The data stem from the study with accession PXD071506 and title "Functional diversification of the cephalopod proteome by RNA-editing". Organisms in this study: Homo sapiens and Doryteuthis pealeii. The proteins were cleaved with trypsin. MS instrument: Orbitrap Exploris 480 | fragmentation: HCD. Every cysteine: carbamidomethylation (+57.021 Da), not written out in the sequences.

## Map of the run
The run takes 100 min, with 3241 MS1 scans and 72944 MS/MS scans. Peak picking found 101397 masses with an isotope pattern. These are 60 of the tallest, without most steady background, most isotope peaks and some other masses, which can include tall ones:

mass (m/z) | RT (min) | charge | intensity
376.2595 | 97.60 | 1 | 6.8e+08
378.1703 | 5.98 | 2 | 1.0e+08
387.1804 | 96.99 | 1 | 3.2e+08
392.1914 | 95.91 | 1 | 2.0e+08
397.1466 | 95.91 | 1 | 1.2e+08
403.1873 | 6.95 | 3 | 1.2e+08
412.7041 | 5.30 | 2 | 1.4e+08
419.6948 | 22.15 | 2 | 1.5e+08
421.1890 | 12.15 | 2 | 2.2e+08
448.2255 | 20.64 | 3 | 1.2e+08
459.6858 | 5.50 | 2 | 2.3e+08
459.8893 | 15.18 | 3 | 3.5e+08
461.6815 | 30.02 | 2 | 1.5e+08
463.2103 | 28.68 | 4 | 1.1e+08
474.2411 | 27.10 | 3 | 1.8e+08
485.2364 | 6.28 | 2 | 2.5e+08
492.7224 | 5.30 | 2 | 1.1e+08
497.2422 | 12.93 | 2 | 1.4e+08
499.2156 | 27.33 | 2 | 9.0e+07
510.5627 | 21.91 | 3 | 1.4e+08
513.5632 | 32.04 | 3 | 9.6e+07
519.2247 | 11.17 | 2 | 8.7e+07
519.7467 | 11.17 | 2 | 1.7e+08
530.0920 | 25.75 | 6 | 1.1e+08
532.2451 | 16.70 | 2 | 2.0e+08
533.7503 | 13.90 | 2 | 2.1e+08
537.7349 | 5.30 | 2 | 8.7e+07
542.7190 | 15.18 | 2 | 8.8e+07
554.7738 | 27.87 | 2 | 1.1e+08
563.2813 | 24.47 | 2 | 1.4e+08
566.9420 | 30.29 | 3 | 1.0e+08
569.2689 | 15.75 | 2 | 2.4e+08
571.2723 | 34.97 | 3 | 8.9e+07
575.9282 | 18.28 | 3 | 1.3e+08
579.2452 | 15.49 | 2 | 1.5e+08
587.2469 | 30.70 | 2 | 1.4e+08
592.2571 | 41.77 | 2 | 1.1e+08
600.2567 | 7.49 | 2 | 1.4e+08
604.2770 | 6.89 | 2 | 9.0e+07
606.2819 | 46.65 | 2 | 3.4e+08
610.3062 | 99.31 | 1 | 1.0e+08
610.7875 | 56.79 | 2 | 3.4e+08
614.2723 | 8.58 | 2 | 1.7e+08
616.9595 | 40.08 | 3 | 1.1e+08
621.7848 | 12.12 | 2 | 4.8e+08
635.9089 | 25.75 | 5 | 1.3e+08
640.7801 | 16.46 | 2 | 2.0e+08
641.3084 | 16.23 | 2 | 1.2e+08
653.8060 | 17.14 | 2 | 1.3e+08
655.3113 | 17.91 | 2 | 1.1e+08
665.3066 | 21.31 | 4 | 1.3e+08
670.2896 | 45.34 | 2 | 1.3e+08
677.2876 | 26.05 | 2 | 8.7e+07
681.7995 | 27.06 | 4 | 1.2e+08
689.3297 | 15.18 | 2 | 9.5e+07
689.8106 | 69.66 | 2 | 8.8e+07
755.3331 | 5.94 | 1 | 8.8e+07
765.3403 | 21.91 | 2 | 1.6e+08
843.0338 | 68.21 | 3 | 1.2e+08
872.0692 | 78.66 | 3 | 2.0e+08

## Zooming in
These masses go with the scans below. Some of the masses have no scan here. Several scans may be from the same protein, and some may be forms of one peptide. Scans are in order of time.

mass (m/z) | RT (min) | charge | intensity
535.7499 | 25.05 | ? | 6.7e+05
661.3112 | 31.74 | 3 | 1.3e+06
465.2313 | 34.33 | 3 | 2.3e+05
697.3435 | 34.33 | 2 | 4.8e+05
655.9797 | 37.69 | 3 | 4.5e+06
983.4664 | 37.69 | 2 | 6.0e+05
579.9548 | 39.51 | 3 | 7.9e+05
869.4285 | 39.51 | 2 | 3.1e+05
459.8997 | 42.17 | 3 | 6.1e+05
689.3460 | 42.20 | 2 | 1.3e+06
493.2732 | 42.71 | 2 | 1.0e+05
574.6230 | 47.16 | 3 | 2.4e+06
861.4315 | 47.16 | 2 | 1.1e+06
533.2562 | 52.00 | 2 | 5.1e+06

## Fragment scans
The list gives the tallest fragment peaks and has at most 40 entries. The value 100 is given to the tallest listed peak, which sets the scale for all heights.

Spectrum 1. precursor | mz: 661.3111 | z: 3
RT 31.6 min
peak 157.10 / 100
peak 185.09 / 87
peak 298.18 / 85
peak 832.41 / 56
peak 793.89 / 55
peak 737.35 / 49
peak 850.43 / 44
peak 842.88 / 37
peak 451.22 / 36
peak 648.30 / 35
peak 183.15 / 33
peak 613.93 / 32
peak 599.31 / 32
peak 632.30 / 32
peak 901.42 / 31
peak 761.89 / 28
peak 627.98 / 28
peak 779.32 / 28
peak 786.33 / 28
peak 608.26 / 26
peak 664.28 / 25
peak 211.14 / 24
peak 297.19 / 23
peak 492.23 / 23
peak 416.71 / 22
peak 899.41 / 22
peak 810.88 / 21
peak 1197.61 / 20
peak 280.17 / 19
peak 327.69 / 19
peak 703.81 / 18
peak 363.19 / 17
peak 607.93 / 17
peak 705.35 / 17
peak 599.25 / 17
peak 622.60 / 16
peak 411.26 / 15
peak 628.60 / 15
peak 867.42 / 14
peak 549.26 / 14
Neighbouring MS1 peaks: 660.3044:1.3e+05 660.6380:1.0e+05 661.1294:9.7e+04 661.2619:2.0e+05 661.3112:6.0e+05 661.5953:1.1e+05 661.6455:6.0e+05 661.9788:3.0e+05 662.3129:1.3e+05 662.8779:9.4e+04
Hits:
1. SPIIM[+15.9949]EPAKS[+79.9663]PKDESEK, probability 0.99
Protein: Neurofilament protein (NF220, Q25388, Doryteuthis pealeii)
What each peak is:
* 157.10 = a2
* 183.15 = int(PI-CO)
* 185.09 = b2
* 211.14 = int(PI)
* 280.17 = b3-H2O
* 297.19 = int(PAK)
* 298.18 = b3
* 363.19 = y3
* 411.26 = b4
* 416.71 = y7^2+
* 451.22 = y8-H3PO4^2+
* 492.23 = y4
* 599.31 = y11-H3PO4^2+
* 632.30 = y16^3+
* 648.30 = y11^2+
* 703.81 = y12-H2O^2+
* 786.33 = y13^2+
* 793.89 = y14-H3PO4^2+
* 810.88 = y14-CH4SO^2+
* 832.41 = y7
* 842.88 = y14^2+
* 850.43 = y15-H3PO4^2+
* 867.42 = y15-CH4SO^2+
* 899.41 = y15^2+
* 901.42 = y8-H3PO4
* 1197.61 = y11-H3PO4

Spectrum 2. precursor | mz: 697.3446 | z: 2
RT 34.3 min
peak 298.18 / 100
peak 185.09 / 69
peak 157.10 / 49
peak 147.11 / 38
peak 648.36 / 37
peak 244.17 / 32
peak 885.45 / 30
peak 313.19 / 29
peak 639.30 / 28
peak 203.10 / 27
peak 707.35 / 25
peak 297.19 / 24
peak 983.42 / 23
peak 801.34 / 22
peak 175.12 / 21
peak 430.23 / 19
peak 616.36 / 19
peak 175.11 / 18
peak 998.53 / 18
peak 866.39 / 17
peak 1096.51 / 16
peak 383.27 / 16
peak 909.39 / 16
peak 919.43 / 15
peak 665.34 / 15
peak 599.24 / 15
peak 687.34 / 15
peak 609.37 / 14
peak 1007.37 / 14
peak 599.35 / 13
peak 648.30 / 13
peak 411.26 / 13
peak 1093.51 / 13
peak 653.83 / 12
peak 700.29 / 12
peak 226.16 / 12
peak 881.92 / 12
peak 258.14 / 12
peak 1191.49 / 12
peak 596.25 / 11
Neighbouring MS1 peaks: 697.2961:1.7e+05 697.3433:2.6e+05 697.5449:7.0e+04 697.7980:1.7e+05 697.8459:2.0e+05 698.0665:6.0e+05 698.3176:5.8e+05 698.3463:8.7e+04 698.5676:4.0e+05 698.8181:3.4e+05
Compared with scan 1, this peptide measures about 588.24 Da lighter. Shared peaks include scan 1's b2, b3 and b4. Moved by the same mass: scan 1's y7 to 244.17 (y2 here).
Hits:
1. SPIIM[+15.9949]EPAKS[+79.9663]PK, probability 0.99
Protein: Neurofilament protein (NF220, Q25388, Doryteuthis pealeii)
What each peak is:
* 147.11 = y1
* 157.10 = a2
* 185.09 = b2
* 226.16 = y2-H2O
* 244.17 = y2
* 297.19 = int(PAK)
* 298.18 = b3
* 313.19 = y3-H3PO4
* 383.27 = a4
* 411.26 = b4
* 609.37 = y6-H3PO4
* 648.36 = p-H3PO4^2+
* 653.83 = y11^2+
* 665.34 = p-CH4SO^2+
* 687.34 = b6
* 707.35 = y6
* 885.45 = y8-H3PO4
* 919.43 = y8-CH4SO
* 983.42 = y8
* 998.53 = y9-H3PO4
* 1096.51 = y9

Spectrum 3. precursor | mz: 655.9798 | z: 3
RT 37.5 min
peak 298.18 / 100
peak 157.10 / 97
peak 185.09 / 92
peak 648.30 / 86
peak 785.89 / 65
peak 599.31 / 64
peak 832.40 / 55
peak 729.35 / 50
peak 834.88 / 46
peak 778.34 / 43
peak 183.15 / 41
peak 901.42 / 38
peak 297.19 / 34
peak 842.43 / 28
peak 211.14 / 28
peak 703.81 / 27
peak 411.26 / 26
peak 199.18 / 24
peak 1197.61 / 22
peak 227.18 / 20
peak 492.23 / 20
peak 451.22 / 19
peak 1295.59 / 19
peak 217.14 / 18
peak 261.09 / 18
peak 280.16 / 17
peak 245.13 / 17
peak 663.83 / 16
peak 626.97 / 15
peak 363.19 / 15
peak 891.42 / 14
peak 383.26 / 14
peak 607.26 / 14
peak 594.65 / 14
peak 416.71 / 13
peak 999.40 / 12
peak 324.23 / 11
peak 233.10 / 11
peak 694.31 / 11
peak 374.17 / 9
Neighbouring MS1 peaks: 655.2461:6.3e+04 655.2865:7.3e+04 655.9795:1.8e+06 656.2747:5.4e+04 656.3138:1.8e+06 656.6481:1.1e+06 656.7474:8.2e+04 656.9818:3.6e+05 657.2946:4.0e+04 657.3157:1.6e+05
Relative to scan 1, the neutral mass is about 15.99 Da lighter. The peaks in common include that scan's b2, b3, b4, y3, y4, y7, y7^2+ and y11^2+. Shifted by that mass, divided by the ion's charge: scan 1's y13^2+ to 778.34, y14^2+ to 834.88, y15^2+ to 891.42, y16^3+ to 626.97.
Hits:
1. SPIIMEPAKS[+79.9663]PKDESEK, probability 0.99
Protein: Neurofilament protein (NF220, Q25388, Doryteuthis pealeii)
What each peak is:
* 157.10 = a2
* 183.15 = int(PI-CO)
* 185.09 = b2
* 199.18 = int(II-CO)
* 211.14 = int(PI)
* 217.14 = int(IM-CO)
* 227.18 = int(II)
* 233.10 = int(ME-CO)
* 245.13 = int(IM)
* 261.09 = int(ME)
* 280.16 = b3-H2O
* 297.19 = int(PAK)
* 298.18 = b3
* 324.23 = int(PII)
* 363.19 = y3
* 374.17 = int(IME)
* 383.26 = a4
* 411.26 = b4
* 416.71 = y7^2+
* 451.22 = y8-H3PO4^2+
* 492.23 = y4
* 599.31 = y11-H3PO4^2+
* 607.26 = y5
* 626.97 = y16^3+
* 648.30 = y11^2+
* 663.83 = y12-H3PO4^2+
* 703.81 = y12-H2O^2+
* 778.34 = y13^2+
* 785.89 = y14-H3PO4^2+
* 832.40 = y7
* 834.88 = y14^2+
* 842.43 = y15-H3PO4^2+
* 891.42 = y15^2+
* 901.42 = y8-H3PO4
* 999.40 = y8
* 1197.61 = y11-H3PO4
* 1295.59 = y11

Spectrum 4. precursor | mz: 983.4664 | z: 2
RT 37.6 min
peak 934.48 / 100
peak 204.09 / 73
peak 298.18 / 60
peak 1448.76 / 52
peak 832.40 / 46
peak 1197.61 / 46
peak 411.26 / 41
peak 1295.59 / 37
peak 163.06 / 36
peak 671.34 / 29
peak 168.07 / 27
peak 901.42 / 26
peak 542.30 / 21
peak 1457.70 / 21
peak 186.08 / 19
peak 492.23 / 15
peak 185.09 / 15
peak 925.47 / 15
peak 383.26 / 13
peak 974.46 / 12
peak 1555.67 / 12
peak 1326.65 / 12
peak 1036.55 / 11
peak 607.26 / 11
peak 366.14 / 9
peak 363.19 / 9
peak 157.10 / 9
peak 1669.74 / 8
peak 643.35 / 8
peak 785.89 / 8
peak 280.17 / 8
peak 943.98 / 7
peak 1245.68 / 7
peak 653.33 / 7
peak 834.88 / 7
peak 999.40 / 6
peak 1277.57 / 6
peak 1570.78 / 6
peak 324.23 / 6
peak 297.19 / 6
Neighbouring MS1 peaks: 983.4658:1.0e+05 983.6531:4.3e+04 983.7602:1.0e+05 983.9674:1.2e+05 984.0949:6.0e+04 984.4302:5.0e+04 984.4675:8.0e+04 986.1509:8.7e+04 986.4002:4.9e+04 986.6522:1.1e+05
Same neutral mass as scan 3, at another charge and at about the same time. The peaks in common include that scan's b4, y3, y4, y5, y7, y8, y11 and y14^2+.
Hits:
1. SPIIMEPAKS[+79.9663]PKDESEK, probability 0.99
Protein: Neurofilament protein (NF220, Q25388, Doryteuthis pealeii)
What each peak is:
* 157.10 = a2
* 185.09 = b2
* 280.17 = b3-H2O
* 297.19 = int(PAK)
* 298.18 = b3
* 324.23 = int(PII)
* 363.19 = y3
* 383.26 = a4
* 411.26 = b4
* 492.23 = y4
* 542.30 = b5
* 607.26 = y5
* 643.35 = a6
* 653.33 = b6-H2O
* 671.34 = b6
* 785.89 = y14-H3PO4^2+
* 832.40 = y7
* 834.88 = y14^2+
* 901.42 = y8-H3PO4
* 934.48 = p-H3PO4^2+
* 974.46 = p-H2O^2+
* 999.40 = y8
* 1036.55 = b10-H3PO4
* 1197.61 = y11-H3PO4
* 1277.57 = y11-H2O
* 1295.59 = y11
* 1326.65 = y12-H3PO4
* 1555.67 = y13
* 1570.78 = y14-H3PO4

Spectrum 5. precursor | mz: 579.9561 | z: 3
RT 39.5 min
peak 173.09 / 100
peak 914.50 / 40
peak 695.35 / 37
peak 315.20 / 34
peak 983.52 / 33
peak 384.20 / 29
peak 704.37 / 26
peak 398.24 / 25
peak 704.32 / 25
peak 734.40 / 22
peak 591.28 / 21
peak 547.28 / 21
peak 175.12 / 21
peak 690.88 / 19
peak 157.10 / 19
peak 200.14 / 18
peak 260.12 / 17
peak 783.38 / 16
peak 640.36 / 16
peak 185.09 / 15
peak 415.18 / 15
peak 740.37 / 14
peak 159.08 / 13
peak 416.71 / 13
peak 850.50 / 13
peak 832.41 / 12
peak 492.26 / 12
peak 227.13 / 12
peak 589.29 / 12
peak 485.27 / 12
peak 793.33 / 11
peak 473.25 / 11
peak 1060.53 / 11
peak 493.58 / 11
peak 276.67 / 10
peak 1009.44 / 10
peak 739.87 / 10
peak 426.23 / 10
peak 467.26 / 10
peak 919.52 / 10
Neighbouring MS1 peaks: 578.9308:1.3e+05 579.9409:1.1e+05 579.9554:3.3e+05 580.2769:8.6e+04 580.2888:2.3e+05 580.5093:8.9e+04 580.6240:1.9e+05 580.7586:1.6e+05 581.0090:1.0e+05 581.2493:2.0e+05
Hits:
1. TASPTAKS[+79.9663]PIIM[+15.9949]EPAK, probability 0.90
Protein: Neurofilament protein (NF220, Q25388, Doryteuthis pealeii)
What each peak is:
* 157.10 = int(SP-CO)
* 159.08 = int(AS)
* 173.09 = b2
* 185.09 = int(SP)
* 200.14 = y2-H2O
* 260.12 = b3
* 315.20 = y3
* 398.24 = int(PTAK)
* 426.23 = y4-H2O
* 492.26 = y9-H3PO4^2+
* 493.58 = y13^3+
* 591.28 = y5
* 640.36 = y6-CH4SO
* 690.88 = y13-H3PO4^2+
* 704.37 = y6
* 734.40 = y14-H3PO4^2+
* 739.87 = y13^2+
* 740.37 = y13^2+ 13C
* 783.38 = y14^2+
* 850.50 = y8-CH4SO
* 914.50 = y8
* 983.52 = y9-H3PO4

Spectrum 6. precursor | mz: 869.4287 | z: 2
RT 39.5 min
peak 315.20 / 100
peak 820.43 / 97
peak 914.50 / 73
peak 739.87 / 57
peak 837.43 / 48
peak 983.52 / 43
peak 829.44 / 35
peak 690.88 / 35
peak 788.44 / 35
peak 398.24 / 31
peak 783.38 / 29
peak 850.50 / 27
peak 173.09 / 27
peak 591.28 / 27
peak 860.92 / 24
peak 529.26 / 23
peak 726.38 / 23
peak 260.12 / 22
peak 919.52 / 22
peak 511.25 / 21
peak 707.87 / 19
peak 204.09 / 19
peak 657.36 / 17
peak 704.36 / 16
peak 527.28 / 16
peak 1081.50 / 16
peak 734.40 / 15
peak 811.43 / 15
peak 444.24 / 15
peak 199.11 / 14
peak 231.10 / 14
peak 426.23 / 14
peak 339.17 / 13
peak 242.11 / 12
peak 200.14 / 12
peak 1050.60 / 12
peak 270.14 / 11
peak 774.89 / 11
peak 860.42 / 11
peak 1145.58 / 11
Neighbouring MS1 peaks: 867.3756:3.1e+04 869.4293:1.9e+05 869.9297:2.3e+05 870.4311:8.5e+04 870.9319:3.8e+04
The same neutral mass as scan 5, at another charge and at about the same time. Recurring here: scan 5's b2, b3, y3, y5, y6, y8, y13^2+ and y14^2+.
Hits:
1. TASPTAKS[+79.9663]PIIM[+15.9949]EPAK, probability 0.99
Protein: Neurofilament protein (NF220, Q25388, Doryteuthis pealeii)
What each peak is:
* 173.09 = b2
* 199.11 = int(PT)
* 200.14 = y2-H2O
* 242.11 = b3-H2O
* 260.12 = b3
* 270.14 = int(PTA)
* 315.20 = y3
* 339.17 = b4-H2O
* 398.24 = int(PTAK)
* 426.23 = y4-H2O
* 444.24 = y4
* 511.25 = b6-H2O
* 527.28 = y5-CH4SO
* 529.26 = b6
* 591.28 = y5
* 657.36 = b7
* 690.88 = y13-H3PO4^2+
* 704.36 = y6
* 707.87 = y13-CH4SO^2+
* 726.38 = b8-H3PO4
* 734.40 = y14-H3PO4^2+
* 739.87 = y13^2+
* 783.38 = y14^2+
* 820.43 = p-H3PO4^2+
* 837.43 = p-CH4SO^2+
* 850.50 = y8-CH4SO
* 860.42 = p-H2O^2+
* 914.50 = y8
* 983.52 = y9-H3PO4
* 1081.50 = y9

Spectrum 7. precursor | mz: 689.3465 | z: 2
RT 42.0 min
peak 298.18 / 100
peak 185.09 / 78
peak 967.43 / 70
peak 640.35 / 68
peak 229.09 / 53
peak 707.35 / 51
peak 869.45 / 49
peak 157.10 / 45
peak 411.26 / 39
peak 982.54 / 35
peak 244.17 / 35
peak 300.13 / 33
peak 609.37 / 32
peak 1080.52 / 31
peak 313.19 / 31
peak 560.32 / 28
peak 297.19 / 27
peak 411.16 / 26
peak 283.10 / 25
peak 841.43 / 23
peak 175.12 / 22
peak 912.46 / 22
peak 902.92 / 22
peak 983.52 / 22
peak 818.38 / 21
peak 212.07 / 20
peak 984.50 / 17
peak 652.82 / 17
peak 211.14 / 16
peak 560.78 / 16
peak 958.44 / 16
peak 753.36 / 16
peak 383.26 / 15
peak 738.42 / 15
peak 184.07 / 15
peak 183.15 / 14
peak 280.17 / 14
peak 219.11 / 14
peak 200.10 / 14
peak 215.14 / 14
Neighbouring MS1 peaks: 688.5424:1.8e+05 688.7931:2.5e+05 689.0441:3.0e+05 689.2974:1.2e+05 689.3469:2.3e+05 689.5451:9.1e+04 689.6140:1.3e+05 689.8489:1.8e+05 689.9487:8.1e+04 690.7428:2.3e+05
Relative to scan 2, the neutral mass is about 16.00 Da lighter. Recurring here: that scan's b2, b3, b4, y2 and y6. Shifted by that mass: that scan's y8 to 967.43, y9 to 1080.52.
Hits:
1. SPIIMEPAKS[+79.9663]PK, probability 0.99
Protein: Neurofilament protein (NF220, Q25388, Doryteuthis pealeii)
What each peak is:
* 157.10 = a2
* 183.15 = int(PI-CO)
* 185.09 = b2
* 211.14 = int(PI)
* 244.17 = y2
* 280.17 = b3-H2O
* 297.19 = int(PAK)
* 298.18 = b3
* 313.19 = y3-H3PO4
* 383.26 = a4
* 411.16 = y3
* 411.26 = b4
* 609.37 = y6-H3PO4
* 640.35 = p-H3PO4^2+
* 707.35 = y6
* 738.42 = y7-H3PO4
* 818.38 = y7-H2O
* 869.45 = y8-H3PO4
* 967.43 = y8
* 982.54 = y9-H3PO4
* 1080.52 = y9

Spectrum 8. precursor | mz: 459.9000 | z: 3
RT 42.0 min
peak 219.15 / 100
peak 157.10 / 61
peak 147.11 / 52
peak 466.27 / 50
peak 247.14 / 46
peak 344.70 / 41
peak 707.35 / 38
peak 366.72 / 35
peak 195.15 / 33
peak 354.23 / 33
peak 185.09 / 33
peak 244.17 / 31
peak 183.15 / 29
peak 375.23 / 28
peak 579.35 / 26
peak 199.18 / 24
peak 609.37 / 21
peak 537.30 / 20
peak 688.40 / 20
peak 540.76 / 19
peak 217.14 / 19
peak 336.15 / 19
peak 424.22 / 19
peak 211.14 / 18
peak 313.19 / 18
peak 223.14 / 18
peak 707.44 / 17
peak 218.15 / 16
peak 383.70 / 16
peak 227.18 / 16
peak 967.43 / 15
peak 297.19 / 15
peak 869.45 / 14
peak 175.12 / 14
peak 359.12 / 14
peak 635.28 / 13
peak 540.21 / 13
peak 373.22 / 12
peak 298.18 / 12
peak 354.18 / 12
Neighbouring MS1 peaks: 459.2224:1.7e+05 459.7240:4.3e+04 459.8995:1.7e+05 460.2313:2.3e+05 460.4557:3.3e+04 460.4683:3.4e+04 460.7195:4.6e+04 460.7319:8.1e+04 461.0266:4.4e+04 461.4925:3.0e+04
Same neutral mass as scan 7, in a different charge state and at about the same time. Shared peaks include that scan's b2, b3, y2, y6 and y8.
Hits:
1. SPIIMEPAKS[+79.9663]PK, probability 0.99
Protein: Neurofilament protein (NF220, Q25388, Doryteuthis pealeii)
What each peak is:
* 147.11 = y1
* 157.10 = a2
* 185.09 = b2
* 244.17 = y2
* 297.19 = int(PAK)
* 298.18 = b3
* 313.19 = y3-H3PO4
* 354.18 = y6^2+
* 540.76 = y9^2+
* 609.37 = y6-H3PO4
* 707.35 = y6
* 869.45 = y8-H3PO4
* 967.43 = y8

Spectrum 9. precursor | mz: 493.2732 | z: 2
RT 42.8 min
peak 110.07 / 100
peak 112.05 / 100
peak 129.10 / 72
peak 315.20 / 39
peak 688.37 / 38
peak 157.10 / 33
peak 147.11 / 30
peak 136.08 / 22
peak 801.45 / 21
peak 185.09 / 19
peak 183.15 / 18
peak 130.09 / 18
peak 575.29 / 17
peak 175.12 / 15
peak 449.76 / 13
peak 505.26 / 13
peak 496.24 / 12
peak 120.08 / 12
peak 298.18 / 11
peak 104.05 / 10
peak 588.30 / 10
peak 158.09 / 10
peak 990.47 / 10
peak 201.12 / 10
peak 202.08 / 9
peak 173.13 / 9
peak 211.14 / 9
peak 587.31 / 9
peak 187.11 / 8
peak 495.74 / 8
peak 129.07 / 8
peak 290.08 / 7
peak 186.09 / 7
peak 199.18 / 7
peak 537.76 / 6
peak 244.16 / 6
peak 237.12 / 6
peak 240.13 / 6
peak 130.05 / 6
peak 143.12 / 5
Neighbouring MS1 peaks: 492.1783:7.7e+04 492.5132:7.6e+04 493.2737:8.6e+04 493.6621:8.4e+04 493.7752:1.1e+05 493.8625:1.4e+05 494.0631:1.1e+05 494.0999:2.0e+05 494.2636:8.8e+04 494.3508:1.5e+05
Compared with scan 8, the neutral mass is about 392.15 Da lighter. Shared peaks include scan 8's b2, b3 and y1. Moved by the same mass: scan 8's y6 to 315.20 (y3 here), y8 to 575.29 (y5 here).
Hits:
1. SPIIMEPAK, probability 0.95
Protein: Neurofilament protein (NF220, Q25388, Doryteuthis pealeii)
What each peak is:
* 104.05 = imm(M)
* 129.10 = y1-H2O
* 130.09 = y1-NH3
* 147.11 = y1
* 157.10 = a2
* 185.09 = b2
* 201.12 = y2-NH3
* 298.18 = b3
* 315.20 = y3
* 449.76 = y8^2+
* 575.29 = y5
* 688.37 = y6
* 801.45 = y7

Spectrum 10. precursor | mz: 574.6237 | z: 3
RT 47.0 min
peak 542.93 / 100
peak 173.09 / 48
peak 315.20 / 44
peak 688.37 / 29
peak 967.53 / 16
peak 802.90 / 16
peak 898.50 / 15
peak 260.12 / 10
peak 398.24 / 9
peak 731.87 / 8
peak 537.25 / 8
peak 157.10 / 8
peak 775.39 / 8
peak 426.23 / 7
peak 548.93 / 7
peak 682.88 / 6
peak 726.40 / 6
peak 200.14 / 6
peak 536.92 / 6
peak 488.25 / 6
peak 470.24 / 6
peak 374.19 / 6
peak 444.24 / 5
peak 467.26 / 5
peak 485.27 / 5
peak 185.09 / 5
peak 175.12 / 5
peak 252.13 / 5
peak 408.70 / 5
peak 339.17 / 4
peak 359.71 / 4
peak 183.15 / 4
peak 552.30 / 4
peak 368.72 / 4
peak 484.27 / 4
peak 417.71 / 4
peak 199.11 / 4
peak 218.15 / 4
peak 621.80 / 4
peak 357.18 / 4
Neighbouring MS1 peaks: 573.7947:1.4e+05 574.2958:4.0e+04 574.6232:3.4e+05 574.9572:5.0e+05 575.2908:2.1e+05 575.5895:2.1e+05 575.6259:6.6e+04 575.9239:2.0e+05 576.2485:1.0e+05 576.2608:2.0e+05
Against scan 6, the neutral mass is about 15.99 Da lighter. Recurring here: scan 6's b2, b3, y3 and y4. Shifted by that mass, divided by the ion's charge: scan 6's y6 to 688.37, y8 to 898.50, y13^2+ to 731.87, y14^2+ to 775.39.
Hits:
1. TASPTAKS[+79.9663]PIIMEPAK, probability 0.98
Protein: Neurofilament protein (NF220, Q25388, Doryteuthis pealeii)
What each peak is:
* 157.10 = int(SP-CO)
* 173.09 = b2
* 185.09 = int(SP)
* 199.11 = int(PT)
* 200.14 = y2-H2O
* 218.15 = y2
* 260.12 = b3
* 315.20 = y3
* 339.17 = b4-H2O
* 357.18 = b4
* 398.24 = int(PTAK)
* 426.23 = y4-H2O
* 444.24 = y4
* 484.27 = y9-H3PO4^2+
* 488.25 = y13^3+
* 682.88 = y13-H3PO4^2+
* 688.37 = y6
* 726.40 = y14-H3PO4^2+
* 731.87 = y13^2+
* 775.39 = y14^2+
* 898.50 = y8
* 967.53 = y9-H3PO4

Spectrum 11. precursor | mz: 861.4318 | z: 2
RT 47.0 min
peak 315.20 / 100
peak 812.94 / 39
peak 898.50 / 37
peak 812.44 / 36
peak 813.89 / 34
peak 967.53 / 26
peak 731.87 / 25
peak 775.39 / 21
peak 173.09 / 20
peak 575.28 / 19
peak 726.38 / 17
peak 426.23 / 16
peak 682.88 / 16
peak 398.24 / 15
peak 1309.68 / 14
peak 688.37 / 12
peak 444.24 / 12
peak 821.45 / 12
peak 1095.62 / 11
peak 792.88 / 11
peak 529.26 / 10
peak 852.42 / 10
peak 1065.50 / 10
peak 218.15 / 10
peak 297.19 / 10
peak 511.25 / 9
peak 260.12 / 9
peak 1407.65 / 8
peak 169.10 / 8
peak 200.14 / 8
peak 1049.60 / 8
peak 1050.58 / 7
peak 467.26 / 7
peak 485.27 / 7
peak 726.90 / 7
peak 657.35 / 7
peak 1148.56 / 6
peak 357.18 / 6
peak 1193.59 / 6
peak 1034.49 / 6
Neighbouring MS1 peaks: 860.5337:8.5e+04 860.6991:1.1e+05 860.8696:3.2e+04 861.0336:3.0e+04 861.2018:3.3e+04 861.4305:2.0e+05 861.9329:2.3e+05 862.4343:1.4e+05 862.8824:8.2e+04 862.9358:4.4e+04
Same neutral mass as scan 10, at another charge and at about the same time. The peaks in common include that scan's b4, y2, y3, y4, y6, y8, y13^2+ and y14^2+.
Hits:
1. TASPTAKS[+79.9663]PIIMEPAK, probability 0.99
Protein: Neurofilament protein (NF220, Q25388, Doryteuthis pealeii)
What each peak is:
* 169.10 = int(PA)
* 173.09 = b2
* 200.14 = y2-H2O
* 218.15 = y2
* 260.12 = b3
* 297.19 = y3-H2O
* 315.20 = y3
* 357.18 = b4
* 398.24 = int(PTAK)
* 426.23 = y4-H2O
* 444.24 = y4
* 511.25 = b6-H2O
* 529.26 = b6
* 575.28 = y5
* 657.35 = b7
* 682.88 = y13-H3PO4^2+
* 688.37 = y6
* 731.87 = y13^2+
* 775.39 = y14^2+
* 812.44 = p-H3PO4^2+
* 812.94 = p-H3PO4^2+ 13C
* 852.42 = p-H2O^2+
* 898.50 = y8
* 967.53 = y9-H3PO4
* 1034.49 = b10
* 1049.60 = b11-H3PO4
* 1065.50 = y9
* 1095.62 = y10-H3PO4
* 1193.59 = y10
* 1309.68 = b13-H3PO4
* 1407.65 = b13

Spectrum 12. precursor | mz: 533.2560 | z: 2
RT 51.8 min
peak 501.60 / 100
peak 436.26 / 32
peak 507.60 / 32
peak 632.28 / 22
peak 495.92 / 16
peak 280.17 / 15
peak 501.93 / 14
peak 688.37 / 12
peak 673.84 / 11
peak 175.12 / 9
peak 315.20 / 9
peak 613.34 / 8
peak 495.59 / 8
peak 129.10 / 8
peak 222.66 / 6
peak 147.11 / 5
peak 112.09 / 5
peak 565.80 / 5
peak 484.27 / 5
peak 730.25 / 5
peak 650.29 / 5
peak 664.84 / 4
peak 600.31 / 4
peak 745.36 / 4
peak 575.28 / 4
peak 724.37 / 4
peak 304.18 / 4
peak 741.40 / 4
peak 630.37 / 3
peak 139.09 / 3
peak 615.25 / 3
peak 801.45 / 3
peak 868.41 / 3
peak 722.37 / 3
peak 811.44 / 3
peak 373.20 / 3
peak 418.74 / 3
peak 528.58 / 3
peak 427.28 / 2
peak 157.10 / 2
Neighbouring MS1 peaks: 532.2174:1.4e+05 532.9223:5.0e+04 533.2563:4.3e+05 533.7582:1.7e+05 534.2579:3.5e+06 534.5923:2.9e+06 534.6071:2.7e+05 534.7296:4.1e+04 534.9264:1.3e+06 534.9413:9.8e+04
Relative to scan 9, the neutral mass is about 79.97 Da heavier. Shared peaks include that scan's y1, y3, y5, y6 and y7.
Hits:
1. S[+79.9663]PIIMEPAK, probability 0.90
Protein: Neurofilament protein (NF220, Q25388, Doryteuthis pealeii)
What each peak is:
* 129.10 = y1-H2O
* 147.11 = y1
* 280.17 = b3-H3PO4
* 315.20 = y3
* 484.27 = p-H3PO4^2+
* 575.28 = y5
* 688.37 = y6
* 801.45 = y7

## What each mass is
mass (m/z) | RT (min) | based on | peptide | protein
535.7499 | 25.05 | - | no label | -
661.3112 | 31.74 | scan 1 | SPIIM[+15.9949]EPAKS[+79.9663]PKDESEK | NF220
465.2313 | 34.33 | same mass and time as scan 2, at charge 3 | SPIIM[+15.9949]EPAKS[+79.9663]PK | NF220
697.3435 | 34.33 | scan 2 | SPIIM[+15.9949]EPAKS[+79.9663]PK | NF220
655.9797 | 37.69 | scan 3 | SPIIMEPAKS[+79.9663]PKDESEK | NF220
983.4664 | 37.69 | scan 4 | SPIIMEPAKS[+79.9663]PKDESEK | NF220
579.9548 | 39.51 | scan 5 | TASPTAKS[+79.9663]PIIM[+15.9949]EPAK | NF220
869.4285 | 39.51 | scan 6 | TASPTAKS[+79.9663]PIIM[+15.9949]EPAK | NF220
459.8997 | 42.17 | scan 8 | SPIIMEPAKS[+79.9663]PK | NF220
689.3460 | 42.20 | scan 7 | SPIIMEPAKS[+79.9663]PK | NF220
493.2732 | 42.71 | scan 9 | SPIIMEPAK | NF220
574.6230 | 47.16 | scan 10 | TASPTAKS[+79.9663]PIIMEPAK | NF220
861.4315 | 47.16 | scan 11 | TASPTAKS[+79.9663]PIIMEPAK | NF220
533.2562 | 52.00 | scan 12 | S[+79.9663]PIIMEPAK | NF220

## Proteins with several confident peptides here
- Scans 1, 2, 3, 4, 5, 6, 7, 8, 9, 10, 11 and 12: 4 peptides of Neurofilament protein (NF220, Q25388, Doryteuthis pealeii). These scans cover residues 796-819 of its 1200 residues.